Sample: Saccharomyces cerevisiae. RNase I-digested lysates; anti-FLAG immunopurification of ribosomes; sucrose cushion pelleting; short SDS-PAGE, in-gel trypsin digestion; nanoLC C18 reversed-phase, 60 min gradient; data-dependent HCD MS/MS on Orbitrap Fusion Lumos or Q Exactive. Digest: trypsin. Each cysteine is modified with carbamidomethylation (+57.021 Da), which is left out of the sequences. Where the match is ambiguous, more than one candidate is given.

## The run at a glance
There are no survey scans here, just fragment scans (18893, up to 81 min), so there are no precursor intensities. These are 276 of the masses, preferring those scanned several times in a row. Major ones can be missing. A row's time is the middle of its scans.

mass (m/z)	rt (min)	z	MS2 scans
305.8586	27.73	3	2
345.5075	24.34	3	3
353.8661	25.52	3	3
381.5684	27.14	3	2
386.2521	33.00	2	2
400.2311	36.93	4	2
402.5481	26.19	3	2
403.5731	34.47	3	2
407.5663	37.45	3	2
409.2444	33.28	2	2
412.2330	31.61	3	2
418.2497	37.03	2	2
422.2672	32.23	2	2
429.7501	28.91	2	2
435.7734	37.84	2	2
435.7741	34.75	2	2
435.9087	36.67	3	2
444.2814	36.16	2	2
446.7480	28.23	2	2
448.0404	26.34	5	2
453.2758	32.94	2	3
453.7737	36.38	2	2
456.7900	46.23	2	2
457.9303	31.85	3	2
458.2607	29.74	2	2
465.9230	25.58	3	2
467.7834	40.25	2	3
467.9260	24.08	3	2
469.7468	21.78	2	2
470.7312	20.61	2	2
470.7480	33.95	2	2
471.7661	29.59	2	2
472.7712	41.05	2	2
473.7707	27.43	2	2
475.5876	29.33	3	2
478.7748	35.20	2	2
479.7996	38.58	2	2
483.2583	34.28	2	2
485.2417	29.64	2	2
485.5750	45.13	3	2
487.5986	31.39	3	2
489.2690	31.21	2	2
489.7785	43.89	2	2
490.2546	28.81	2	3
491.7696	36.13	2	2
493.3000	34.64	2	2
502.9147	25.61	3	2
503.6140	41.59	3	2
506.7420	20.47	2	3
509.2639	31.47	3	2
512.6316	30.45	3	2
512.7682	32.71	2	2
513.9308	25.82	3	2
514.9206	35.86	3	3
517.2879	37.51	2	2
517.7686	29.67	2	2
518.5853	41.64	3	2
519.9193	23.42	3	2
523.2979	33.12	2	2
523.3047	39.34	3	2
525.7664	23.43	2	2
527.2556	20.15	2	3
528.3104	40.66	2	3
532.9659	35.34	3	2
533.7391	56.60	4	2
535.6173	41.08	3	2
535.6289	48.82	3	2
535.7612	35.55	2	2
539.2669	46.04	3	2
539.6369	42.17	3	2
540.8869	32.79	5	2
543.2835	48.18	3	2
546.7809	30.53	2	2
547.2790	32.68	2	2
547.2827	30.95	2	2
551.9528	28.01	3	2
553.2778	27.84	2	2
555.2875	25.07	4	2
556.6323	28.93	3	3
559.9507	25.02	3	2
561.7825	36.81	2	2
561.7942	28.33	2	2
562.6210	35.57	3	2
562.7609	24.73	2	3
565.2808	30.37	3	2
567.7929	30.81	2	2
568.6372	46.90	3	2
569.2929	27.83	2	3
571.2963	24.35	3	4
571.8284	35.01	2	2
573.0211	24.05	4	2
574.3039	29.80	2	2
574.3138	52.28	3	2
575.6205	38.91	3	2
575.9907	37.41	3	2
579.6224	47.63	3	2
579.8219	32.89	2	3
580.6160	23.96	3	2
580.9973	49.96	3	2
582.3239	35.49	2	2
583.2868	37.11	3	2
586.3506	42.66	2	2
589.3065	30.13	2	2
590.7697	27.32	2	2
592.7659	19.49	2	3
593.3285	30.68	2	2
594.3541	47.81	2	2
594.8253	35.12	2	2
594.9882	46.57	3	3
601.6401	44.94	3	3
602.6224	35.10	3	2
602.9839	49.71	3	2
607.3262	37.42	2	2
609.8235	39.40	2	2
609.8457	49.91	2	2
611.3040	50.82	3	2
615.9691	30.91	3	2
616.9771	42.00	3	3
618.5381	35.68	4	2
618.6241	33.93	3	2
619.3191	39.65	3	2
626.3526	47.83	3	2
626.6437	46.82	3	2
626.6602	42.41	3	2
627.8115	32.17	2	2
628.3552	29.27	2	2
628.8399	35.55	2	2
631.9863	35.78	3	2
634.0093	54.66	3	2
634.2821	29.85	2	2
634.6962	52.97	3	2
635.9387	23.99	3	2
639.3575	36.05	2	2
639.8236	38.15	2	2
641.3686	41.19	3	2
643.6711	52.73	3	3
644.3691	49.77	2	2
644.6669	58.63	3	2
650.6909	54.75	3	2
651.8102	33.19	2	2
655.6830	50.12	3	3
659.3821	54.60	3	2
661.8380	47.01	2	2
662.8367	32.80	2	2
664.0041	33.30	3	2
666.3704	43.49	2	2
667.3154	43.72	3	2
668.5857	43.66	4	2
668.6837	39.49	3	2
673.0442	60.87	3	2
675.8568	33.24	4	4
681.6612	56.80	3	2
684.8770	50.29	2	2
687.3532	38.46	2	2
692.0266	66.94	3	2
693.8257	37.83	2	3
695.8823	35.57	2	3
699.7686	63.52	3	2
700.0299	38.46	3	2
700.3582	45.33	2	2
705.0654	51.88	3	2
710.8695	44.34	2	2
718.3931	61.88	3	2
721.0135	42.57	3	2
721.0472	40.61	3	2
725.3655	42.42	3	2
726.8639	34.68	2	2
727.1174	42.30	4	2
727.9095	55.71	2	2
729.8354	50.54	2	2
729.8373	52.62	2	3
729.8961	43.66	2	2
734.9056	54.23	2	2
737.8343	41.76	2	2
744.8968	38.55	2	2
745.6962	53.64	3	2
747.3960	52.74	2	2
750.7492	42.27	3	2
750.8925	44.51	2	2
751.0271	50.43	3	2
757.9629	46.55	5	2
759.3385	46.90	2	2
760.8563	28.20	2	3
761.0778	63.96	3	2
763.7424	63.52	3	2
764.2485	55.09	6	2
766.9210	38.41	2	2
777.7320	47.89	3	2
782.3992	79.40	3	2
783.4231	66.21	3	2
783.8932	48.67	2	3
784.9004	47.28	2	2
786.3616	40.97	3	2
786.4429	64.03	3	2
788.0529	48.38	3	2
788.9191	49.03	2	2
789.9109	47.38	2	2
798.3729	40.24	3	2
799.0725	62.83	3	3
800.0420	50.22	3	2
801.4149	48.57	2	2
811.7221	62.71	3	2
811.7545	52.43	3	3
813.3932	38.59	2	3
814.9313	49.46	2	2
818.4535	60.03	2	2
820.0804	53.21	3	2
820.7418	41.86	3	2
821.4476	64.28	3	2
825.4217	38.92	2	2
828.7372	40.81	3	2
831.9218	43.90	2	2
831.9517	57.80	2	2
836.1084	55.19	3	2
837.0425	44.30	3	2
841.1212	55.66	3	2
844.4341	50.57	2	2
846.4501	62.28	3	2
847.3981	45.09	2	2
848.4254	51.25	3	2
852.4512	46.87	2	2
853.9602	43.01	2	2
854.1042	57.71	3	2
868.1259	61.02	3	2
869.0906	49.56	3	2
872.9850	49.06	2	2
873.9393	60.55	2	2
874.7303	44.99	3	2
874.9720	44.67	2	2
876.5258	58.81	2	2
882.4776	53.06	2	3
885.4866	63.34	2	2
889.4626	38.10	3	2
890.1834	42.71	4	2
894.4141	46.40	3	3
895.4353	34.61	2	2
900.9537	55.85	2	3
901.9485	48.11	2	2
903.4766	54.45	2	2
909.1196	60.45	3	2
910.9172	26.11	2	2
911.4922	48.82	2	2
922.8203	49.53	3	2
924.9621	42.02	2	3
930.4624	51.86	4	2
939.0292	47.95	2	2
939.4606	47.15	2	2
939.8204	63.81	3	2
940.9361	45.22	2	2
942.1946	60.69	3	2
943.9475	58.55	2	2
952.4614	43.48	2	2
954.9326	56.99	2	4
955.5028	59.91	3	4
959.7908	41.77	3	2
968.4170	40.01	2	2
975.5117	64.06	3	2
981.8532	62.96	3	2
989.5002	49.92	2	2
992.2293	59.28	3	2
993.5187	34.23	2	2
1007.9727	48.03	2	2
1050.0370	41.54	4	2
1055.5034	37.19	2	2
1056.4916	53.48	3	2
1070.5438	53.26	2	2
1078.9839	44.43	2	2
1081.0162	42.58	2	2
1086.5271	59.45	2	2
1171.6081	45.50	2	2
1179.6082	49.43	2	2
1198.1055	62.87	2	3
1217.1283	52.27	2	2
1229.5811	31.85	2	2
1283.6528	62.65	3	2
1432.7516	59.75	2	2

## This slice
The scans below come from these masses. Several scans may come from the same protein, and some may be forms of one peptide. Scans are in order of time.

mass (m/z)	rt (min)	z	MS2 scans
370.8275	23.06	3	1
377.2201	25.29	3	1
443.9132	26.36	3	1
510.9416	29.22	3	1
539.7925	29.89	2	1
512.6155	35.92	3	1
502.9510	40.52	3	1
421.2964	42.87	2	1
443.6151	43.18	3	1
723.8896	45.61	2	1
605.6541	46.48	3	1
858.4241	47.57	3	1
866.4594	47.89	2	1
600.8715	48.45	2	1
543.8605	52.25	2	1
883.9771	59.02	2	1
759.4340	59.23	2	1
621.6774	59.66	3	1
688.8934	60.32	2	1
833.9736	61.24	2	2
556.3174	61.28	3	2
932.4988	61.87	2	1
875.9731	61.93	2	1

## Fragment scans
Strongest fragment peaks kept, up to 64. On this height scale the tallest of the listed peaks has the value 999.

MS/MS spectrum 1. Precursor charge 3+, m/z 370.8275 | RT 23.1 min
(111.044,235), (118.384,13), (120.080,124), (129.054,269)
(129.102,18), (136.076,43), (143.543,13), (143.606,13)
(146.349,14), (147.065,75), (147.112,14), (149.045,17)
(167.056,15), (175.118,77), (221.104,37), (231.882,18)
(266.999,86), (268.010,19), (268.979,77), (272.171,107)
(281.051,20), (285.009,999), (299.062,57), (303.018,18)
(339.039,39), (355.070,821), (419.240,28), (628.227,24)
Peptide: M[Oxidation]HEYDFPR, 90%
From: U3 small nucleolar RNA-associated protein 20 (UTP20, P35194)
Interpreted peaks:
(111.044,235) = none, (118.384,13) = none, (120.080,124) = F immonium, (129.054,269) = none
(129.102,18) = none, (136.076,43) = Y immonium, (143.543,13) = none, (143.606,13) = none
(146.349,14) = none, (147.065,75) = none, (147.112,14) = none, (149.045,17) = none
(167.056,15) = none, (175.118,77) = y1, (221.104,37) = b2-CH4SO, (231.882,18) = none
(266.999,86) = none, (268.010,19) = none, (268.979,77) = none, (272.171,107) = y2
(281.051,20) = none, (285.009,999) = none, (299.062,57) = none, (303.018,18) = none
(339.039,39) = none, (355.070,821) = none, (419.240,28) = y3, (628.227,24) = none

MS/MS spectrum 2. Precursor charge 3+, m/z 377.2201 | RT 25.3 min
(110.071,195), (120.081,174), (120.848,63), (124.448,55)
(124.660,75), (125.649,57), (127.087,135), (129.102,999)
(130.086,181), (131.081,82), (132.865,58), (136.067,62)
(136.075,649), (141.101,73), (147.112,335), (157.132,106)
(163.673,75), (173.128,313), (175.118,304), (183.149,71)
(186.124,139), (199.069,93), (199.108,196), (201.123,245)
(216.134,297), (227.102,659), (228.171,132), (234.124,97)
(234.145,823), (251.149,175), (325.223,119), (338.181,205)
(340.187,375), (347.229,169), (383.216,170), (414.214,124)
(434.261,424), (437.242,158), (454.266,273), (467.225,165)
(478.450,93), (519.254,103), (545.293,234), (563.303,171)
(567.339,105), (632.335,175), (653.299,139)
Peptide: KVPELESISK, 99%
From: U3 small nucleolar RNA-associated protein 20 (UTP20, P35194)
Interpreted peaks:
(110.071,195) = none, (120.081,174) = none, (120.848,63) = none, (124.448,55) = none
(124.660,75) = none, (125.649,57) = none, (127.087,135) = none, (129.102,999) = y1-H2O
(130.086,181) = y1-NH3, (131.081,82) = none, (132.865,58) = none, (136.067,62) = none
(136.075,649) = none, (141.101,73) = none, (147.112,335) = y1, (157.132,106) = none
(163.673,75) = none, (173.128,313) = none, (175.118,304) = none, (183.149,71) = none
(186.124,139) = none, (199.069,93) = none, (199.108,196) = none, (201.123,245) = none
(216.134,297) = y2-H2O, (227.102,659) = none, (228.171,132) = b2, (234.124,97) = none
(234.145,823) = y2, (251.149,175) = none, (325.223,119) = b3, (338.181,205) = none
(340.187,375) = b6-NH3^2+, (347.229,169) = y3, (383.216,170) = none, (414.214,124) = none
(434.261,424) = y4, (437.242,158) = b4-NH3, (454.266,273) = b4, (467.225,165) = none
(478.450,93) = none, (519.254,103) = none, (545.293,234) = y5-H2O, (563.303,171) = y5
(567.339,105) = none, (632.335,175) = none, (653.299,139) = none

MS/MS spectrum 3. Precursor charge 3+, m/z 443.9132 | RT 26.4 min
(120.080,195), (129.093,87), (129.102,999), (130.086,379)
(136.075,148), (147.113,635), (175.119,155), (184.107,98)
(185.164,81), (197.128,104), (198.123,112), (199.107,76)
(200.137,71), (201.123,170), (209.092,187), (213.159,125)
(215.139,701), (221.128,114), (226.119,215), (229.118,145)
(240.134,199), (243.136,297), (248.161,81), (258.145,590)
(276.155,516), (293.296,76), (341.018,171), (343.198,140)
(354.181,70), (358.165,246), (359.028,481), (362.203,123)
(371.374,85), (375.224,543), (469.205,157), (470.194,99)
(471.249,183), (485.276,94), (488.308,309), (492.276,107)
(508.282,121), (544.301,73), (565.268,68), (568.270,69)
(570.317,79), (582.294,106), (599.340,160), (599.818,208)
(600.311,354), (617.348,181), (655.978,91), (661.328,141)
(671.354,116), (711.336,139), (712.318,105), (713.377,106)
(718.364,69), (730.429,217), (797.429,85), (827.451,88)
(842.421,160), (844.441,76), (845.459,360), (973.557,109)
Peptide: LENKDLEIVEK, 99%
From: U3 small nucleolar RNA-associated protein 20 (UTP20, P35194)
Interpreted peaks:
(120.080,195) = none, (129.093,87) = none, (129.102,999) = y1-H2O, (130.086,379) = y1-NH3
(136.075,148) = none, (147.113,635) = y1, (175.119,155) = none, (184.107,98) = none
(185.164,81) = int(IV-CO), (197.128,104) = none, (198.123,112) = none, (199.107,76) = none
(200.137,71) = none, (201.123,170) = int(DL-CO), (209.092,187) = none, (213.159,125) = int(IV)
(215.139,701) = a2, (221.128,114) = none, (226.119,215) = none, (229.118,145) = int(DL)
(240.134,199) = none, (243.136,297) = b2, (248.161,81) = none, (258.145,590) = y2-H2O
(276.155,516) = y2, (293.296,76) = none, (341.018,171) = none, (343.198,140) = none
(354.181,70) = none, (358.165,246) = none, (359.028,481) = none, (362.203,123) = none
(371.374,85) = none, (375.224,543) = y3, (469.205,157) = none, (470.194,99) = none
(471.249,183) = none, (485.276,94) = b4, (488.308,309) = y4, (492.276,107) = none
(508.282,121) = none, (544.301,73) = y9^2+, (565.268,68) = none, (568.270,69) = none
(570.317,79) = none, (582.294,106) = b5-H2O, (599.340,160) = y5-H2O, (599.818,208) = y10-H2O^2+
(600.311,354) = none, (617.348,181) = y5, (655.978,91) = none, (661.328,141) = none
(671.354,116) = none, (711.336,139) = none, (712.318,105) = none, (713.377,106) = b6
(718.364,69) = none, (730.429,217) = y6, (797.429,85) = none, (827.451,88) = y7-H2O
(842.421,160) = b7, (844.441,76) = none, (845.459,360) = y7, (973.557,109) = y8

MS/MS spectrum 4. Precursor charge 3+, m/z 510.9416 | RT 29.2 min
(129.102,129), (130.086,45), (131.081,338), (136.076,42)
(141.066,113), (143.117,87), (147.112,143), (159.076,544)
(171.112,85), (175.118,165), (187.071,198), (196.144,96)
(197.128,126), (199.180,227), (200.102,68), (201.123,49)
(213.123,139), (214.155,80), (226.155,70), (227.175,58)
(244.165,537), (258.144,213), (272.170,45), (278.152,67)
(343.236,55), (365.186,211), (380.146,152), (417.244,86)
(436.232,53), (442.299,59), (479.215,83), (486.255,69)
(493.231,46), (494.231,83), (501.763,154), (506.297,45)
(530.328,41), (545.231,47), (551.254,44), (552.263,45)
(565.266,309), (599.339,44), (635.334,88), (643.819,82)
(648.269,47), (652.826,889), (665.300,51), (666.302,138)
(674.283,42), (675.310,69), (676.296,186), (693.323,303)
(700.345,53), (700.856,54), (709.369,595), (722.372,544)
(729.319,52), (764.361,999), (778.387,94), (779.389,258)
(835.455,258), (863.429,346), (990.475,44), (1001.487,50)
Peptide: ILGTRDDETIIER, 99%
From: U3 small nucleolar RNA-associated protein 20 (UTP20, P35194)
Interpreted peaks:
(129.102,129) = none, (130.086,45) = none, (131.081,338) = none, (136.076,42) = none
(141.066,113) = none, (143.117,87) = none, (147.112,143) = none, (159.076,544) = none
(171.112,85) = none, (175.118,165) = y1, (187.071,198) = none, (196.144,96) = none
(197.128,126) = none, (199.180,227) = a2, (200.102,68) = none, (201.123,49) = none
(213.123,139) = none, (214.155,80) = none, (226.155,70) = none, (227.175,58) = b2
(244.165,537) = none, (258.144,213) = none, (272.170,45) = none, (278.152,67) = none
(343.236,55) = none, (365.186,211) = none, (380.146,152) = none, (417.244,86) = y3
(436.232,53) = none, (442.299,59) = none, (479.215,83) = none, (486.255,69) = none
(493.231,46) = none, (494.231,83) = none, (501.763,154) = none, (506.297,45) = none
(530.328,41) = y4, (545.231,47) = none, (551.254,44) = none, (552.263,45) = none
(565.266,309) = none, (599.339,44) = none, (635.334,88) = none, (643.819,82) = y11-H2O^2+
(648.269,47) = none, (652.826,889) = y11^2+, (665.300,51) = none, (666.302,138) = none
(674.283,42) = none, (675.310,69) = none, (676.296,186) = none, (693.323,303) = none
(700.345,53) = none, (700.856,54) = y12-NH3^2+, (709.369,595) = y12^2+, (722.372,544) = none
(729.319,52) = none, (764.361,999) = none, (778.387,94) = none, (779.389,258) = none
(835.455,258) = none, (863.429,346) = none, (990.475,44) = y8, (1001.487,50) = b9
Probably mixed in: QILNDFNR (2+, m/z 510.27): y3 436.232, y4 551.254, y5 665.300, y6 778.387

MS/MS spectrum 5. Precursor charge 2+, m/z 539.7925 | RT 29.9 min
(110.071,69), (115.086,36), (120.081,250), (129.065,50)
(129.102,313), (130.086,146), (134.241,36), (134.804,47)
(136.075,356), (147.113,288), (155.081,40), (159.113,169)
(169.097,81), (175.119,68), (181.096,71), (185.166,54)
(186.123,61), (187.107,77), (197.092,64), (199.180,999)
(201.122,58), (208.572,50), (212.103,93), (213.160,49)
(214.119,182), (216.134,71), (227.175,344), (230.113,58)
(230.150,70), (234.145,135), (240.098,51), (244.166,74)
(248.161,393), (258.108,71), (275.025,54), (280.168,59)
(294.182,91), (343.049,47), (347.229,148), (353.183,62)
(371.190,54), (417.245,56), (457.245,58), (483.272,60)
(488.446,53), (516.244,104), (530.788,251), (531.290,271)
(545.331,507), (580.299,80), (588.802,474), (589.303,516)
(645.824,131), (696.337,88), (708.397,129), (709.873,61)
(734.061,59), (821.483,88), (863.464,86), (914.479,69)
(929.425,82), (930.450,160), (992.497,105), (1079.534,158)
Peptide: QELYPTLSK, 99%
From: U3 small nucleolar RNA-associated protein 20 (UTP20, P35194)
Interpreted peaks:
(110.071,69) = none, (115.086,36) = none, (120.081,250) = none, (129.065,50) = none
(129.102,313) = y1-H2O, (130.086,146) = y1-NH3, (134.241,36) = none, (134.804,47) = none
(136.075,356) = Y immonium, (147.113,288) = y1, (155.081,40) = none, (159.113,169) = none
(169.097,81) = none, (175.119,68) = none, (181.096,71) = none, (185.166,54) = none
(186.123,61) = none, (187.107,77) = none, (197.092,64) = none, (199.180,999) = none
(201.122,58) = none, (208.572,50) = none, (212.103,93) = none, (213.160,49) = none
(214.119,182) = none, (216.134,71) = y2-H2O, (227.175,344) = none, (230.113,58) = a2
(230.150,70) = none, (234.145,135) = y2, (240.098,51) = b2-H2O, (244.166,74) = none
(248.161,393) = none, (258.108,71) = b2, (275.025,54) = none, (280.168,59) = none
(294.182,91) = none, (343.049,47) = none, (347.229,148) = y3, (353.183,62) = b3-H2O
(371.190,54) = b3, (417.245,56) = none, (457.245,58) = none, (483.272,60) = none
(488.446,53) = none, (516.244,104) = b4-H2O, (530.788,251) = p-H2O^2+, (531.290,271) = p-H2O^2+ iso1
(545.331,507) = y5, (580.299,80) = none, (588.802,474) = none, (589.303,516) = none
(645.824,131) = none, (696.337,88) = none, (708.397,129) = y6, (709.873,61) = none
(734.061,59) = none, (821.483,88) = y7, (863.464,86) = none, (914.479,69) = none
(929.425,82) = none, (930.450,160) = none, (992.497,105) = none, (1079.534,158) = none

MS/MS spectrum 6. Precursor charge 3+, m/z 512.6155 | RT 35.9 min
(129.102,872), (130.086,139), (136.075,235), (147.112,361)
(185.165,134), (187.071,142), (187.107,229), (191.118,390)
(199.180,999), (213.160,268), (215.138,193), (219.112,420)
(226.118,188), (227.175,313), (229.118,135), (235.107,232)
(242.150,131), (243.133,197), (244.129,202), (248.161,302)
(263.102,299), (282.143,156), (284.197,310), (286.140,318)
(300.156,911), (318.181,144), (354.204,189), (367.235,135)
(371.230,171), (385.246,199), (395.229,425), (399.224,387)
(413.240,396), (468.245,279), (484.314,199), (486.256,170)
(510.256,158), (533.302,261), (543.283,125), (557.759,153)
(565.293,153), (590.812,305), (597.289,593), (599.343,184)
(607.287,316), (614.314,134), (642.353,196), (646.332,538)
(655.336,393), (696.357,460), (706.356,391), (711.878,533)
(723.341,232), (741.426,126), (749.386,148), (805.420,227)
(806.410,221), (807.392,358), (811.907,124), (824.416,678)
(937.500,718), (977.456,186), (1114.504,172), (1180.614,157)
Peptide: ILEDKLQVSDFTK, 99%
From: U3 small nucleolar RNA-associated protein 20 (UTP20, P35194)
Interpreted peaks:
(129.102,872) = y1-H2O, (130.086,139) = y1-NH3, (136.075,235) = none, (147.112,361) = y1
(185.165,134) = none, (187.071,142) = none, (187.107,229) = int(VS), (191.118,390) = none
(199.180,999) = a2, (213.160,268) = none, (215.138,193) = int(LE-CO), (219.112,420) = none
(226.118,188) = none, (227.175,313) = b2, (229.118,135) = none, (235.107,232) = int(DF-CO)
(242.150,131) = int(LQ), (243.133,197) = int(LE), (244.129,202) = int(DK), (248.161,302) = y2
(263.102,299) = int(DF), (282.143,156) = none, (284.197,310) = none, (286.140,318) = none
(300.156,911) = none, (318.181,144) = none, (354.204,189) = none, (367.235,135) = none
(371.230,171) = none, (385.246,199) = none, (395.229,425) = y3, (399.224,387) = none
(413.240,396) = none, (468.245,279) = none, (484.314,199) = none, (486.256,170) = int(LEDK)
(510.256,158) = y4, (533.302,261) = y9^2+, (543.283,125) = none, (557.759,153) = none
(565.293,153) = none, (590.812,305) = y10^2+, (597.289,593) = y5, (599.343,184) = b5
(607.287,316) = none, (614.314,134) = none, (642.353,196) = none, (646.332,538) = y11-H2O^2+
(655.336,393) = y11^2+, (696.357,460) = y6, (706.356,391) = none, (711.878,533) = y12^2+
(723.341,232) = none, (741.426,126) = none, (749.386,148) = none, (805.420,227) = none
(806.410,221) = y7-H2O, (807.392,358) = y7-NH3, (811.907,124) = none, (824.416,678) = y7
(937.500,718) = y8, (977.456,186) = none, (1114.504,172) = none, (1180.614,157) = y10

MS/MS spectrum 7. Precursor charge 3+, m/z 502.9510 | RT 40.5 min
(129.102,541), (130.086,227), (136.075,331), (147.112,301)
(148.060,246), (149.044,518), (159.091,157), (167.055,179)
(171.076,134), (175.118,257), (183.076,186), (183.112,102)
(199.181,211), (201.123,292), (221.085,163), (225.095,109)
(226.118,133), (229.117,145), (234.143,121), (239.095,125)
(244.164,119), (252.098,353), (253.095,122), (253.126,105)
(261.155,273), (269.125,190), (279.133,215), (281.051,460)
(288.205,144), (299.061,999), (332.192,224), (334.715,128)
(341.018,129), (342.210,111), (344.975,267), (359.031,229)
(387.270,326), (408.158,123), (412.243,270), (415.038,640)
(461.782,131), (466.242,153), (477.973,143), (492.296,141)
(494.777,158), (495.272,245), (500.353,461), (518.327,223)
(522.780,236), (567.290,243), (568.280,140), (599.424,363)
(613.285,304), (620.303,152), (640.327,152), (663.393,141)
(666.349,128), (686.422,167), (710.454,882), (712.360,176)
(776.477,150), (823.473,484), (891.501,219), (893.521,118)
Peptide: QSAANLVHQLIANK, 99%
From: U3 small nucleolar RNA-associated protein 20 (UTP20, P35194)
Interpreted peaks:
(129.102,541) = y1-H2O, (130.086,227) = y1-NH3, (136.075,331) = none, (147.112,301) = y1
(148.060,246) = none, (149.044,518) = none, (159.091,157) = none, (167.055,179) = none
(171.076,134) = none, (175.118,257) = none, (183.076,186) = none, (183.112,102) = none
(199.181,211) = none, (201.123,292) = none, (221.085,163) = none, (225.095,109) = none
(226.118,133) = none, (229.117,145) = none, (234.143,121) = none, (239.095,125) = none
(244.164,119) = none, (252.098,353) = none, (253.095,122) = none, (253.126,105) = none
(261.155,273) = y2, (269.125,190) = b3-H2O, (279.133,215) = none, (281.051,460) = none
(288.205,144) = none, (299.061,999) = none, (332.192,224) = y3, (334.715,128) = none
(341.018,129) = none, (342.210,111) = none, (344.975,267) = none, (359.031,229) = none
(387.270,326) = none, (408.158,123) = none, (412.243,270) = y7^2+, (415.038,640) = none
(461.782,131) = y8^2+, (466.242,153) = b9-H2O^2+, (477.973,143) = none, (492.296,141) = int(HQLI)
(494.777,158) = none, (495.272,245) = none, (500.353,461) = none, (518.327,223) = y9^2+
(522.780,236) = b10-H2O^2+, (567.290,243) = b6-H2O, (568.280,140) = b6-NH3, (599.424,363) = none
(613.285,304) = none, (620.303,152) = none, (640.327,152) = none, (663.393,141) = none
(666.349,128) = b7-H2O, (686.422,167) = y6, (710.454,882) = none, (712.360,176) = none
(776.477,150) = none, (823.473,484) = y7, (891.501,219) = none, (893.521,118) = none

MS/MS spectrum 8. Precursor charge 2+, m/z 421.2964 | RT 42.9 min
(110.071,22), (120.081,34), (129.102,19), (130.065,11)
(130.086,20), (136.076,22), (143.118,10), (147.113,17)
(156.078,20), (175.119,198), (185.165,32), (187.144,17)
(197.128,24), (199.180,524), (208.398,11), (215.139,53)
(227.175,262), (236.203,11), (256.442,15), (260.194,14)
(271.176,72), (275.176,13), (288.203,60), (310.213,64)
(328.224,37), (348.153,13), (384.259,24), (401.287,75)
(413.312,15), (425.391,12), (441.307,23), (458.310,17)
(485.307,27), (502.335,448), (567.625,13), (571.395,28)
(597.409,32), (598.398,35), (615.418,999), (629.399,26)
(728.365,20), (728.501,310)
Peptide: ILITLIR, 99%
From: U3 small nucleolar RNA-associated protein 20 (UTP20, P35194)
Interpreted peaks:
(110.071,22) = none, (120.081,34) = none, (129.102,19) = none, (130.065,11) = none
(130.086,20) = none, (136.076,22) = none, (143.118,10) = none, (147.113,17) = none
(156.078,20) = none, (175.119,198) = y1, (185.165,32) = none, (187.144,17) = int(IT-CO)
(197.128,24) = int(IT-H2O), (199.180,524) = a2, (208.398,11) = none, (215.139,53) = int(IT)
(227.175,262) = b2, (236.203,11) = none, (256.442,15) = none, (260.194,14) = none
(271.176,72) = y2-NH3, (275.176,13) = none, (288.203,60) = y2, (310.213,64) = int(LIT-H2O)
(328.224,37) = int(LIT), (348.153,13) = none, (384.259,24) = y3-NH3, (401.287,75) = y3
(413.312,15) = a4, (425.391,12) = none, (441.307,23) = b4, (458.310,17) = none
(485.307,27) = y4-NH3, (502.335,448) = y4, (567.625,13) = none, (571.395,28) = none
(597.409,32) = y5-H2O, (598.398,35) = none, (615.418,999) = y5, (629.399,26) = none
(728.365,20) = none, (728.501,310) = y6

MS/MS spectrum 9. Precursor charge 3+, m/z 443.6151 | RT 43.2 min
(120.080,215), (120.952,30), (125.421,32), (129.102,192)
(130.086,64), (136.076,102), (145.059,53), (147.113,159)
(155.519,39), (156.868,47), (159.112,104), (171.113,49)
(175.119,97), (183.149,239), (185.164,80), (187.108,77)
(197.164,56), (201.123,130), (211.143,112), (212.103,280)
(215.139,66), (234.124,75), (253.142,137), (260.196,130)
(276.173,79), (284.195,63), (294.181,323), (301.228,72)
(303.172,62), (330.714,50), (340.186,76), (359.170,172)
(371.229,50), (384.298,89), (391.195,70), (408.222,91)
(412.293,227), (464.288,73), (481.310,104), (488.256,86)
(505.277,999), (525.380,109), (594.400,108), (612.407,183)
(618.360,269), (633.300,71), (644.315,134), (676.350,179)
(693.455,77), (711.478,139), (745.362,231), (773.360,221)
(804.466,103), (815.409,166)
Peptide: KIAVISVLPNFK, 99%
From: U3 small nucleolar RNA-associated protein 20 (UTP20, P35194)
Interpreted peaks:
(120.080,215) = F immonium, (120.952,30) = none, (125.421,32) = none, (129.102,192) = y1-H2O
(130.086,64) = y1-NH3, (136.076,102) = none, (145.059,53) = none, (147.113,159) = y1
(155.519,39) = none, (156.868,47) = none, (159.112,104) = int(SV-CO), (171.113,49) = int(AV)
(175.119,97) = none, (183.149,239) = int(LP-CO), (185.164,80) = none, (187.108,77) = int(SV)
(197.164,56) = none, (201.123,130) = int(IS), (211.143,112) = int(LP), (212.103,280) = int(PN)
(215.139,66) = none, (234.124,75) = none, (253.142,137) = y4^2+, (260.196,130) = none
(276.173,79) = y2-H2O, (284.195,63) = int(IAV), (294.181,323) = y2, (301.228,72) = none
(303.172,62) = none, (330.714,50) = none, (340.186,76) = none, (359.170,172) = int(PNF)
(371.229,50) = int(AVIS), (384.298,89) = a4, (391.195,70) = y3-NH3, (408.222,91) = y3
(412.293,227) = b4, (464.288,73) = none, (481.310,104) = none, (488.256,86) = y4-NH3
(505.277,999) = y4, (525.380,109) = b5, (594.400,108) = b6-H2O, (612.407,183) = b6
(618.360,269) = y5, (633.300,71) = none, (644.315,134) = none, (676.350,179) = none
(693.455,77) = none, (711.478,139) = b7, (745.362,231) = none, (773.360,221) = none
(804.466,103) = y7, (815.409,166) = none

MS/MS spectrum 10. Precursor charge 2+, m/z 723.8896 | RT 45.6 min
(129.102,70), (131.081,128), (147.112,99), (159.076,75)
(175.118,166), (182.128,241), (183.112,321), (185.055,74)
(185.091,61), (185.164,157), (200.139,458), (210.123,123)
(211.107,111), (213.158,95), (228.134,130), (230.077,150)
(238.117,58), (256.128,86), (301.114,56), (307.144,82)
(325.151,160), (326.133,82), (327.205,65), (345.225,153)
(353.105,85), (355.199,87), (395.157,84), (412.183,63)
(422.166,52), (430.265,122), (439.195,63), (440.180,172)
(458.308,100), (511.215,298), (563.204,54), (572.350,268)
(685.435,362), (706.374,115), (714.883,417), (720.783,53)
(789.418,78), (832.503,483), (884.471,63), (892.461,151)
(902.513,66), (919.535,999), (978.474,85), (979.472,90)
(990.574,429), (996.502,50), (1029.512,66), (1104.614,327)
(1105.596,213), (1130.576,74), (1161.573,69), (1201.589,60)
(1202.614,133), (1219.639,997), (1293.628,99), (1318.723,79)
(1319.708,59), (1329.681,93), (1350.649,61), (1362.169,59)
Peptide: QVDNASFLNLGLR, 99%
From: U3 small nucleolar RNA-associated protein 20 (UTP20, P35194)
Interpreted peaks:
(129.102,70) = none, (131.081,128) = int(AS-CO), (147.112,99) = none, (159.076,75) = int(AS)
(175.118,166) = y1, (182.128,241) = none, (183.112,321) = none, (185.055,74) = none
(185.091,61) = none, (185.164,157) = none, (200.139,458) = a2, (210.123,123) = b2-H2O
(211.107,111) = b2-NH3, (213.158,95) = none, (228.134,130) = b2, (230.077,150) = int(DN)
(238.117,58) = none, (256.128,86) = none, (301.114,56) = int(DNA), (307.144,82) = none
(325.151,160) = b3-H2O, (326.133,82) = b3-NH3, (327.205,65) = none, (345.225,153) = y3
(353.105,85) = none, (355.199,87) = none, (395.157,84) = none, (412.183,63) = none
(422.166,52) = none, (430.265,122) = none, (439.195,63) = b4-H2O, (440.180,172) = b4-NH3
(458.308,100) = y4, (511.215,298) = b5-NH3, (563.204,54) = none, (572.350,268) = y5
(685.435,362) = y6, (706.374,115) = none, (714.883,417) = p-H2O^2+, (720.783,53) = none
(789.418,78) = none, (832.503,483) = y7, (884.471,63) = none, (892.461,151) = none
(902.513,66) = y8-NH3, (919.535,999) = y8, (978.474,85) = none, (979.472,90) = none
(990.574,429) = y9, (996.502,50) = none, (1029.512,66) = none, (1104.614,327) = y10
(1105.596,213) = none, (1130.576,74) = none, (1161.573,69) = none, (1201.589,60) = none
(1202.614,133) = y11-NH3, (1219.639,997) = y11, (1293.628,99) = none, (1318.723,79) = none
(1319.708,59) = none, (1329.681,93) = none, (1350.649,61) = none, (1362.169,59) = none

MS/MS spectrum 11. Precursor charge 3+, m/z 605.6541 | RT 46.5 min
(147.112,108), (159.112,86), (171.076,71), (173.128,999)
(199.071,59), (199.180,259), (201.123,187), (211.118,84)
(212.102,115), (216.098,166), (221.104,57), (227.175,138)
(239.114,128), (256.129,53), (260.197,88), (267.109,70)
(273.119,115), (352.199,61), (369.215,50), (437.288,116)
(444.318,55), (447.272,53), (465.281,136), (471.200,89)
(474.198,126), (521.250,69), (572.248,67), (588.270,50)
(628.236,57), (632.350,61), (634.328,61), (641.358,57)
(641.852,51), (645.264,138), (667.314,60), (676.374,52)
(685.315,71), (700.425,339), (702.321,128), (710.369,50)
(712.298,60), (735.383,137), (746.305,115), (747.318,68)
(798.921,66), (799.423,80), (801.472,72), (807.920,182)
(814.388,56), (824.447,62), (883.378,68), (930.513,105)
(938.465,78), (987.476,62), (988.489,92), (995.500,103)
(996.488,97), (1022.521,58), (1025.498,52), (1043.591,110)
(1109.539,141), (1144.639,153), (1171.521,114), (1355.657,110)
Peptide: SIGFEHTIELDELAIK, 99%
From: U3 small nucleolar RNA-associated protein 20 (UTP20, P35194)
Interpreted peaks:
(147.112,108) = y1, (159.112,86) = none, (171.076,71) = none, (173.128,999) = a2
(199.071,59) = none, (199.180,259) = none, (201.123,187) = b2, (211.118,84) = none
(212.102,115) = none, (216.098,166) = none, (221.104,57) = none, (227.175,138) = none
(239.114,128) = none, (256.129,53) = none, (260.197,88) = y2, (267.109,70) = none
(273.119,115) = none, (352.199,61) = int(HTI), (369.215,50) = none, (437.288,116) = none
(444.318,55) = y4, (447.272,53) = none, (465.281,136) = none, (471.200,89) = int(GFEH)
(474.198,126) = none, (521.250,69) = none, (572.248,67) = none, (588.270,50) = none
(628.236,57) = none, (632.350,61) = y11-H2O^2+, (634.328,61) = none, (641.358,57) = y11^2+
(641.852,51) = none, (645.264,138) = none, (667.314,60) = none, (676.374,52) = none
(685.315,71) = none, (700.425,339) = none, (702.321,128) = none, (710.369,50) = none
(712.298,60) = none, (735.383,137) = none, (746.305,115) = none, (747.318,68) = none
(798.921,66) = y14-H2O^2+, (799.423,80) = y14-H2O^2+ iso1, (801.472,72) = y7, (807.920,182) = y14^2+
(814.388,56) = none, (824.447,62) = none, (883.378,68) = none, (930.513,105) = y8
(938.465,78) = none, (987.476,62) = none, (988.489,92) = none, (995.500,103) = none
(996.488,97) = b9-H2O, (1022.521,58) = none, (1025.498,52) = none, (1043.591,110) = y9
(1109.539,141) = none, (1144.639,153) = y10, (1171.521,114) = none, (1355.657,110) = none

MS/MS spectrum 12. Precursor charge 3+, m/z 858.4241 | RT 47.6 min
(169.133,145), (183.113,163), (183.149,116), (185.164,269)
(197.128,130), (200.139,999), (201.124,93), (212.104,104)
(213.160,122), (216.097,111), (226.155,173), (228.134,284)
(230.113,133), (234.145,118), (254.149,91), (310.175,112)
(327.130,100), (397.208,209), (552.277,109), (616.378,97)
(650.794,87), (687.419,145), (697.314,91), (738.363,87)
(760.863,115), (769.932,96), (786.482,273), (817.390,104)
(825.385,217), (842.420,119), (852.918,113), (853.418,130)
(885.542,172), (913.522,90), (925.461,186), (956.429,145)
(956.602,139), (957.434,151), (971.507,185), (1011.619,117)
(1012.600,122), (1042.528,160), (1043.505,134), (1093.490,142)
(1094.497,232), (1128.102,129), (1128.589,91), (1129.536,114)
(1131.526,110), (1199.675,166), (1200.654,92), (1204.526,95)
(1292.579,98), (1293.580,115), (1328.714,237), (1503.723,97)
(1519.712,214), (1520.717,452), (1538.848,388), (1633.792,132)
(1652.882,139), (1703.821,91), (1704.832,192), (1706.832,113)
Peptide: NIGNETQIAIGGLAQHMSWNQYK, 90%
From: U3 small nucleolar RNA-associated protein 20 (UTP20, P35194)
Interpreted peaks:
(169.133,145) = none, (183.113,163) = none, (183.149,116) = none, (185.164,269) = none
(197.128,130) = none, (200.139,999) = a2, (201.124,93) = none, (212.104,104) = none
(213.160,122) = none, (216.097,111) = none, (226.155,173) = none, (228.134,284) = b2
(230.113,133) = none, (234.145,118) = none, (254.149,91) = none, (310.175,112) = y2
(327.130,100) = none, (397.208,209) = none, (552.277,109) = y4, (616.378,97) = none
(650.794,87) = none, (687.419,145) = none, (697.314,91) = none, (738.363,87) = y5
(760.863,115) = none, (769.932,96) = none, (786.482,273) = none, (817.390,104) = none
(825.385,217) = y6, (842.420,119) = none, (852.918,113) = none, (853.418,130) = b8-NH3
(885.542,172) = none, (913.522,90) = none, (925.461,186) = none, (956.429,145) = y7
(956.602,139) = none, (957.434,151) = y7 iso1, (971.507,185) = none, (1011.619,117) = none
(1012.600,122) = none, (1042.528,160) = none, (1043.505,134) = none, (1093.490,142) = y8
(1094.497,232) = none, (1128.102,129) = none, (1128.589,91) = none, (1129.536,114) = none
(1131.526,110) = none, (1199.675,166) = none, (1200.654,92) = none, (1204.526,95) = y9-NH3
(1292.579,98) = y10, (1293.580,115) = y10 iso1, (1328.714,237) = none, (1503.723,97) = none
(1519.712,214) = y13, (1520.717,452) = none, (1538.848,388) = none, (1633.792,132) = none
(1652.882,139) = none, (1703.821,91) = y15, (1704.832,192) = none, (1706.832,113) = none

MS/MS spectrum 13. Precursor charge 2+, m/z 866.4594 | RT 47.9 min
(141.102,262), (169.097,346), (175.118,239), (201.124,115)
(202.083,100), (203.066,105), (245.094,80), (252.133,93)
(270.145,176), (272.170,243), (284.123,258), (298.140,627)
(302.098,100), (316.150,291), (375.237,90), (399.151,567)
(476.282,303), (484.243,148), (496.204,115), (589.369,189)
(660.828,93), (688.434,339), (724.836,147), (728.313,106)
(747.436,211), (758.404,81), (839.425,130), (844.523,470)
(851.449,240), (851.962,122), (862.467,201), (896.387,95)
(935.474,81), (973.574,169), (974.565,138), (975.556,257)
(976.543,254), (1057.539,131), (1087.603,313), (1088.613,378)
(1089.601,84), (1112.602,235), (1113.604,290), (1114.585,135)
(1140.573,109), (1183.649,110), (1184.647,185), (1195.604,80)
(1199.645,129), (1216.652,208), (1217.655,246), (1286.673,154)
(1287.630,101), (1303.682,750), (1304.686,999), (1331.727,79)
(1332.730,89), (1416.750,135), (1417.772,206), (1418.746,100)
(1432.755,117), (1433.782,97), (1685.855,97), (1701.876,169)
Peptide: DSLLSENEGVVISTLR, 99%
From: U3 small nucleolar RNA-associated protein 20 (UTP20, P35194)
Interpreted peaks:
(141.102,262) = none, (169.097,346) = none, (175.118,239) = y1, (201.124,115) = none
(202.083,100) = none, (203.066,105) = b2, (245.094,80) = none, (252.133,93) = none
(270.145,176) = none, (272.170,243) = none, (284.123,258) = none, (298.140,627) = b3-H2O
(302.098,100) = none, (316.150,291) = b3, (375.237,90) = none, (399.151,567) = none
(476.282,303) = y4, (484.243,148) = none, (496.204,115) = none, (589.369,189) = y5
(660.828,93) = none, (688.434,339) = y6, (724.836,147) = none, (728.313,106) = none
(747.436,211) = none, (758.404,81) = none, (839.425,130) = none, (844.523,470) = y8
(851.449,240) = none, (851.962,122) = none, (862.467,201) = none, (896.387,95) = none
(935.474,81) = none, (973.574,169) = y9, (974.565,138) = none, (975.556,257) = none
(976.543,254) = none, (1057.539,131) = none, (1087.603,313) = y10, (1088.613,378) = y10 iso1
(1089.601,84) = none, (1112.602,235) = none, (1113.604,290) = none, (1114.585,135) = none
(1140.573,109) = none, (1183.649,110) = none, (1184.647,185) = none, (1195.604,80) = none
(1199.645,129) = none, (1216.652,208) = y11, (1217.655,246) = y11 iso1, (1286.673,154) = none
(1287.630,101) = none, (1303.682,750) = y12, (1304.686,999) = y12 iso1, (1331.727,79) = none
(1332.730,89) = none, (1416.750,135) = none, (1417.772,206) = none, (1418.746,100) = none
(1432.755,117) = none, (1433.782,97) = none, (1685.855,97) = none, (1701.876,169) = none

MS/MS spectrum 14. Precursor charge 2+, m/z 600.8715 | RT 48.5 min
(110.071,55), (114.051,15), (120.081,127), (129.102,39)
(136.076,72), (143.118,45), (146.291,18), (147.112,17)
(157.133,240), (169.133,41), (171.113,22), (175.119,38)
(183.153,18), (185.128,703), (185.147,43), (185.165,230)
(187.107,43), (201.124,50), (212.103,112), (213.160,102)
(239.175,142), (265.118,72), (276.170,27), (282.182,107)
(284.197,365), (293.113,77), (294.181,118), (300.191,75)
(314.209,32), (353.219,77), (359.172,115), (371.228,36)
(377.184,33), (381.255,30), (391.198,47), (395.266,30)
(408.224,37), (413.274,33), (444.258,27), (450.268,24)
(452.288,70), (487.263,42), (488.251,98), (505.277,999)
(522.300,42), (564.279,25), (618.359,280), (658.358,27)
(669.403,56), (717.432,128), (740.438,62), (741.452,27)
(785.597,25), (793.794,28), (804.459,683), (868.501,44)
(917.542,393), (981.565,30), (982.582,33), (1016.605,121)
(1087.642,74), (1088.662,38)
Against scan 9, this peptide measures about 128.10 Da lighter. Recurring here: scan 9's y1, y2, y3, y4, y5 and y7. Shifted by that mass: scan 9's b4 to 284.197 (b3 here).
Peptide: IAVISVLPNFK, 99%
From: U3 small nucleolar RNA-associated protein 20 (UTP20, P35194)
Interpreted peaks:
(110.071,55) = none, (114.051,15) = none, (120.081,127) = F immonium, (129.102,39) = y1-H2O
(136.076,72) = none, (143.118,45) = int(AV-CO), (146.291,18) = none, (147.112,17) = y1
(157.133,240) = a2, (169.133,41) = none, (171.113,22) = int(AV), (175.119,38) = none
(183.153,18) = none, (185.128,703) = b2, (185.147,43) = none, (185.165,230) = int(VI-CO)
(187.107,43) = int(SV), (201.124,50) = int(IS), (212.103,112) = int(PN), (213.160,102) = int(VI)
(239.175,142) = none, (265.118,72) = none, (276.170,27) = y2-H2O, (282.182,107) = int(VIS-H2O)
(284.197,365) = b3, (293.113,77) = none, (294.181,118) = y2, (300.191,75) = int(VIS)
(314.209,32) = none, (353.219,77) = none, (359.172,115) = int(PNF), (371.228,36) = int(AVIS)
(377.184,33) = none, (381.255,30) = none, (391.198,47) = y3-NH3, (395.266,30) = none
(408.224,37) = y3, (413.274,33) = int(ISVL), (444.258,27) = none, (450.268,24) = y8-H2O^2+
(452.288,70) = none, (487.263,42) = y4-H2O, (488.251,98) = y4-NH3, (505.277,999) = y4
(522.300,42) = none, (564.279,25) = none, (618.359,280) = y5, (658.358,27) = none
(669.403,56) = none, (717.432,128) = y6, (740.438,62) = none, (741.452,27) = none
(785.597,25) = none, (793.794,28) = none, (804.459,683) = y7, (868.501,44) = none
(917.542,393) = y8, (981.565,30) = none, (982.582,33) = none, (1016.605,121) = y9
(1087.642,74) = y10, (1088.662,38) = none

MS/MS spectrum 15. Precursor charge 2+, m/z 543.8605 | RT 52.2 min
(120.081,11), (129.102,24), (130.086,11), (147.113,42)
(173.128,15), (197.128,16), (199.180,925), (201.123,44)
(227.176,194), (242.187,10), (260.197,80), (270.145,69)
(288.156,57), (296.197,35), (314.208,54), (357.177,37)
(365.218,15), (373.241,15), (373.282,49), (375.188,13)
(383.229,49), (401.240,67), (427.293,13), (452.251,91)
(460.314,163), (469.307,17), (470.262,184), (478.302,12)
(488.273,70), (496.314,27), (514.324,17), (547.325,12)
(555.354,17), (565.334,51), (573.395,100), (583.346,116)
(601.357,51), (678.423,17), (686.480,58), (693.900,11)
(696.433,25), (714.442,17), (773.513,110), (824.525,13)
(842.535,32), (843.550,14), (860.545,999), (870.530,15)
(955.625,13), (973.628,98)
Peptide: LISSLISILK, 99%
From: U3 small nucleolar RNA-associated protein 20 (UTP20, P35194)
Interpreted peaks:
(120.081,11) = none, (129.102,24) = y1-H2O, (130.086,11) = y1-NH3, (147.113,42) = y1
(173.128,15) = int(IS-CO), (197.128,16) = none, (199.180,925) = a2, (201.123,44) = int(IS)
(227.176,194) = b2, (242.187,10) = y2-H2O, (260.197,80) = y2, (270.145,69) = int(ISS-H2O)
(288.156,57) = int(ISS), (296.197,35) = b3-H2O, (314.208,54) = b3, (357.177,37) = none
(365.218,15) = none, (373.241,15) = none, (373.282,49) = y3, (375.188,13) = none
(383.229,49) = b4-H2O, (401.240,67) = b4, (427.293,13) = int(LISI), (452.251,91) = none
(460.314,163) = y4, (469.307,17) = none, (470.262,184) = none, (478.302,12) = none
(488.273,70) = none, (496.314,27) = b5-H2O, (514.324,17) = b5, (547.325,12) = none
(555.354,17) = none, (565.334,51) = none, (573.395,100) = y5, (583.346,116) = none
(601.357,51) = none, (678.423,17) = none, (686.480,58) = y6, (693.900,11) = none
(696.433,25) = b7-H2O, (714.442,17) = b7, (773.513,110) = y7, (824.525,13) = none
(842.535,32) = y8-H2O, (843.550,14) = none, (860.545,999) = y8, (870.530,15) = none
(955.625,13) = y9-H2O, (973.628,98) = y9

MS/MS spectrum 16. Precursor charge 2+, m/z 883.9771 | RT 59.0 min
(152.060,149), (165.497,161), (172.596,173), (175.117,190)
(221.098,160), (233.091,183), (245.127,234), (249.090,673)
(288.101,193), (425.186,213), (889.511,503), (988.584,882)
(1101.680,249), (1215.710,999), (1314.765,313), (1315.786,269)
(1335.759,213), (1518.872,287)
Peptide: M[Oxidation]TGFVNIVNSTLSVLR, 90%
From: U3 small nucleolar RNA-associated protein 20 (UTP20, P35194)
Interpreted peaks:
(152.060,149) = none, (165.497,161) = none, (172.596,173) = none, (175.117,190) = y1
(221.098,160) = a2, (233.091,183) = none, (245.127,234) = none, (249.090,673) = b2
(288.101,193) = b3-H2O, (425.186,213) = none, (889.511,503) = y8, (988.584,882) = y9
(1101.680,249) = y10, (1215.710,999) = y11, (1314.765,313) = y12, (1315.786,269) = none
(1335.759,213) = none, (1518.872,287) = y14

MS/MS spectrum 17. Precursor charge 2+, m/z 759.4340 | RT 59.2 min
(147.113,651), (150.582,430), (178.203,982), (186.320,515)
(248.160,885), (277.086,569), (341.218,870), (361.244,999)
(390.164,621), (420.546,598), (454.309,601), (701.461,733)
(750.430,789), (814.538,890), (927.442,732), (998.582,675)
Peptide: QSVM[Oxidation]ELINLIITK, 90%
From: U3 small nucleolar RNA-associated protein 20 (UTP20, P35194)
Interpreted peaks:
(147.113,651) = y1, (150.582,430) = none, (178.203,982) = none, (186.320,515) = none
(248.160,885) = y2, (277.086,569) = int(M[Oxidation]E), (341.218,870) = int(LIN), (361.244,999) = y3
(390.164,621) = none, (420.546,598) = none, (454.309,601) = none, (701.461,733) = y6
(750.430,789) = p-H2O^2+, (814.538,890) = y7, (927.442,732) = none, (998.582,675) = none

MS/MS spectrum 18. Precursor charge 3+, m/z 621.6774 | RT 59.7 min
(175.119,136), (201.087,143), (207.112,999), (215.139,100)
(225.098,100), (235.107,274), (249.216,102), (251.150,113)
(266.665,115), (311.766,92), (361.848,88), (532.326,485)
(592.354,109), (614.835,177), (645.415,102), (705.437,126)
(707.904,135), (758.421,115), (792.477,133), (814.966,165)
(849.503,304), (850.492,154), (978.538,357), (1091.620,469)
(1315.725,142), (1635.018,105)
Peptide: SFLTVSHLEGFIPFLR, 99%
From: U3 small nucleolar RNA-associated protein 20 (UTP20, P35194)
Interpreted peaks:
(175.119,136) = y1, (201.087,143) = none, (207.112,999) = a2, (215.139,100) = int(LT)
(225.098,100) = int(SH), (235.107,274) = b2, (249.216,102) = none, (251.150,113) = int(HL)
(266.665,115) = y4^2+, (311.766,92) = none, (361.848,88) = none, (532.326,485) = y4
(592.354,109) = none, (614.835,177) = y10^2+, (645.415,102) = y5, (705.437,126) = none
(707.904,135) = y12^2+, (758.421,115) = y13^2+, (792.477,133) = y6, (814.966,165) = y14^2+
(849.503,304) = y7, (850.492,154) = none, (978.538,357) = y8, (1091.620,469) = y9
(1315.725,142) = y11, (1635.018,105) = none

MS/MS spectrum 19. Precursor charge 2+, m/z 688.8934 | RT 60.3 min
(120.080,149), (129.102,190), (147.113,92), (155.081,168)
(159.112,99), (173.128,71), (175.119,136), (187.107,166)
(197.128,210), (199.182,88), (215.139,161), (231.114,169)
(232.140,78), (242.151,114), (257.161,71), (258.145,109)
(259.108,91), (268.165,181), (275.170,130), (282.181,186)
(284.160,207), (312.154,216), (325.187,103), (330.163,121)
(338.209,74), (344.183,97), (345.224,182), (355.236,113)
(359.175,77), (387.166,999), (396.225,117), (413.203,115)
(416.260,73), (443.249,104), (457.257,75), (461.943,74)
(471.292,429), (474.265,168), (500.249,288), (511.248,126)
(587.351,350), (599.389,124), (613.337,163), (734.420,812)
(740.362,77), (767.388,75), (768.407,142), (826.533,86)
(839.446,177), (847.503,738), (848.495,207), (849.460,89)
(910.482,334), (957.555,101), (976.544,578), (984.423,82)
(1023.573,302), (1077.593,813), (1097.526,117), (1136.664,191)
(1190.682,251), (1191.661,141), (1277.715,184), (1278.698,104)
Peptide: VSLTELFIELGR, 99%
From: U3 small nucleolar RNA-associated protein 20 (UTP20, P35194)
Interpreted peaks:
(120.080,149) = F immonium, (129.102,190) = none, (147.113,92) = none, (155.081,168) = none
(159.112,99) = a2, (173.128,71) = none, (175.119,136) = y1, (187.107,166) = b2
(197.128,210) = none, (199.182,88) = none, (215.139,161) = none, (231.114,169) = none
(232.140,78) = y2, (242.151,114) = none, (257.161,71) = none, (258.145,109) = none
(259.108,91) = none, (268.165,181) = none, (275.170,130) = none, (282.181,186) = b3-H2O
(284.160,207) = none, (312.154,216) = none, (325.187,103) = none, (330.163,121) = none
(338.209,74) = none, (344.183,97) = int(LTE), (345.224,182) = y3, (355.236,113) = none
(359.175,77) = none, (387.166,999) = none, (396.225,117) = none, (413.203,115) = none
(416.260,73) = none, (443.249,104) = none, (457.257,75) = none, (461.943,74) = none
(471.292,429) = none, (474.265,168) = y4, (500.249,288) = none, (511.248,126) = none
(587.351,350) = y5, (599.389,124) = none, (613.337,163) = none, (734.420,812) = y6
(740.362,77) = none, (767.388,75) = none, (768.407,142) = none, (826.533,86) = none
(839.446,177) = none, (847.503,738) = y7, (848.495,207) = none, (849.460,89) = none
(910.482,334) = none, (957.555,101) = none, (976.544,578) = y8, (984.423,82) = none
(1023.573,302) = none, (1077.593,813) = y9, (1097.526,117) = none, (1136.664,191) = none
(1190.682,251) = y10, (1191.661,141) = none, (1277.715,184) = y11, (1278.698,104) = none

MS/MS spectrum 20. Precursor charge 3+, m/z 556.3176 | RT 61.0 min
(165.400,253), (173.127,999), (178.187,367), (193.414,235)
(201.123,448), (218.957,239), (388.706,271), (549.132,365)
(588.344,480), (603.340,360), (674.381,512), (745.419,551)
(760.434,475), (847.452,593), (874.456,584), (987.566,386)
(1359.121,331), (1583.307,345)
Peptide: EAVIGPIIEAADSIIR, 90%
From: U3 small nucleolar RNA-associated protein 20 (UTP20, P35194)
Interpreted peaks:
(165.400,253) = none, (173.127,999) = none, (178.187,367) = none, (193.414,235) = none
(201.123,448) = none, (218.957,239) = none, (388.706,271) = none, (549.132,365) = none
(588.344,480) = none, (603.340,360) = y5, (674.381,512) = y6, (745.419,551) = y7
(760.434,475) = y15-H2O^2+, (847.452,593) = none, (874.456,584) = y8, (987.566,386) = y9
(1359.121,331) = none, (1583.307,345) = none

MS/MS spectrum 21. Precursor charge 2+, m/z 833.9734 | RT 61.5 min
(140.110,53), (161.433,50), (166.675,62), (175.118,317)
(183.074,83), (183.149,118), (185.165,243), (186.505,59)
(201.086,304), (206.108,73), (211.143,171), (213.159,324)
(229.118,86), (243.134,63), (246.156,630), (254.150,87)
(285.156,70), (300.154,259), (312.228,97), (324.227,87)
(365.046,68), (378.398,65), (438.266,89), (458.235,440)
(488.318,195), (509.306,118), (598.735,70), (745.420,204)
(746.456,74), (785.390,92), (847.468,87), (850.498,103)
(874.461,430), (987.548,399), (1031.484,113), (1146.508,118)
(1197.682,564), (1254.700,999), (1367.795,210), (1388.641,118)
Same neutral mass as scan 20, at another charge. The peaks in common include scan 20's y7, y8 and y9.
Peptide: EAVIGPIIEAADSIIR, 99%
From: U3 small nucleolar RNA-associated protein 20 (UTP20, P35194)
Interpreted peaks:
(140.110,53) = none, (161.433,50) = none, (166.675,62) = none, (175.118,317) = y1
(183.074,83) = b2-H2O, (183.149,118) = int(PI-CO), (185.165,243) = int(VI-CO), (186.505,59) = none
(201.086,304) = b2, (206.108,73) = none, (211.143,171) = int(PI), (213.159,324) = int(VI)
(229.118,86) = none, (243.134,63) = int(IE), (246.156,630) = none, (254.150,87) = none
(285.156,70) = none, (300.154,259) = b3, (312.228,97) = none, (324.227,87) = int(PII)
(365.046,68) = none, (378.398,65) = none, (438.266,89) = none, (458.235,440) = none
(488.318,195) = y4, (509.306,118) = none, (598.735,70) = none, (745.420,204) = y7
(746.456,74) = none, (785.390,92) = none, (847.468,87) = none, (850.498,103) = none
(874.461,430) = y8, (987.548,399) = y9, (1031.484,113) = none, (1146.508,118) = none
(1197.682,564) = y11, (1254.700,999) = y12, (1367.795,210) = y13, (1388.641,118) = none

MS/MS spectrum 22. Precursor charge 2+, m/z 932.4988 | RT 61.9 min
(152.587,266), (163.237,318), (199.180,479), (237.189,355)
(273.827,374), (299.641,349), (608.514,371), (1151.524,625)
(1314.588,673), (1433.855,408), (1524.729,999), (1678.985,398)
Peptide: ILLPLYGYLETYYSR, 60%; other, 40%
From: U3 small nucleolar RNA-associated protein 20 (UTP20, P35194), if the peptide is right
Interpreted peaks:
(152.587,266) = none, (163.237,318) = none, (199.180,479) = a2, (237.189,355) = none
(273.827,374) = none, (299.641,349) = none, (608.514,371) = none, (1151.524,625) = y9
(1314.588,673) = y10, (1433.855,408) = none, (1524.729,999) = y12, (1678.985,398) = none

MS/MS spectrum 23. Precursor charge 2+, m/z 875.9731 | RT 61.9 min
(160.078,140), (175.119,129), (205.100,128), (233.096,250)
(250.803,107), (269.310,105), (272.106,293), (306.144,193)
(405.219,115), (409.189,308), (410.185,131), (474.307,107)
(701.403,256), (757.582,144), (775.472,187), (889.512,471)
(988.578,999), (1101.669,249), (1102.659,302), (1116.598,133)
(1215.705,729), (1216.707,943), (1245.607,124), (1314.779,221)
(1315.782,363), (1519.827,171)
Against scan 16, this peptide measures about 16.01 Da lighter. Shared peaks include that scan's y1, y8, y9, y10, y11 and y12.
Peptide: MTGFVNIVNSTLSVLR, 90%
From: U3 small nucleolar RNA-associated protein 20 (UTP20, P35194)
Interpreted peaks:
(160.078,140) = none, (175.119,129) = y1, (205.100,128) = a2, (233.096,250) = b2
(250.803,107) = none, (269.310,105) = none, (272.106,293) = b3-H2O, (306.144,193) = int(TGF)
(405.219,115) = none, (409.189,308) = none, (410.185,131) = none, (474.307,107) = y4
(701.403,256) = none, (757.582,144) = none, (775.472,187) = y7, (889.512,471) = y8
(988.578,999) = y9, (1101.669,249) = y10, (1102.659,302) = none, (1116.598,133) = none
(1215.705,729) = y11, (1216.707,943) = y11 iso1, (1245.607,124) = none, (1314.779,221) = y12
(1315.782,363) = none, (1519.827,171) = none

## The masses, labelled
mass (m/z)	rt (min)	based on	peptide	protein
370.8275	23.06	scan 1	M[Oxidation]HEYDFPR	UTP20
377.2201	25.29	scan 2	KVPELESISK	UTP20
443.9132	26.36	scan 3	LENKDLEIVEK	UTP20
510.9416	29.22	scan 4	ILGTRDDETIIER	UTP20
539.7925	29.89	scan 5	QELYPTLSK	UTP20
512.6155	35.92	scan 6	ILEDKLQVSDFTK	UTP20
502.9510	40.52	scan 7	QSAANLVHQLIANK	UTP20
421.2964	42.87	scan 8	ILITLIR	UTP20
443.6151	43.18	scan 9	KIAVISVLPNFK	UTP20
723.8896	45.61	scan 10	QVDNASFLNLGLR	UTP20
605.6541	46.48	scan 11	SIGFEHTIELDELAIK	UTP20
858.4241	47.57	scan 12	NIGNETQIAIGGLAQHMSWNQYK	UTP20
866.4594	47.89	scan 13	DSLLSENEGVVISTLR	UTP20
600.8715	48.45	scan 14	IAVISVLPNFK	UTP20
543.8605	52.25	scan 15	LISSLISILK	UTP20
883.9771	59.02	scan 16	M[Oxidation]TGFVNIVNSTLSVLR	UTP20
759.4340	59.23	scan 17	QSVM[Oxidation]ELINLIITK	UTP20
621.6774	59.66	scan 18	SFLTVSHLEGFIPFLR	UTP20
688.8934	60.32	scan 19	VSLTELFIELGR	UTP20
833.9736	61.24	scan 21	EAVIGPIIEAADSIIR	UTP20
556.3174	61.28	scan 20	EAVIGPIIEAADSIIR	UTP20
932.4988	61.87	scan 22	ILLPLYGYLETYYSR (uncertain)	UTP20, if the peptide is right
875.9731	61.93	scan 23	MTGFVNIVNSTLSVLR	UTP20

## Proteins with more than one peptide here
- Scans 1, 2, 3, 4, 5, 6, 7, 8, 9, 10, 11, 12, 13, 14, 15, 16, 17, 18, 19, 20, 21 and 23: 20 peptides of U3 small nucleolar RNA-associated protein 20 (UTP20, P35194). These scans cover residues 946-957, 997-1012, 1144-1159, 1220-1229, 1282-1303, 1316-1323, 1502-1524, 1588-1609, 1885-1923, 2077-2089, 2133-2143, 2151-2163, 2171-2186, 2248-2261 and 2416-2428 of its 2493 residues. Scan 22 may belong here too.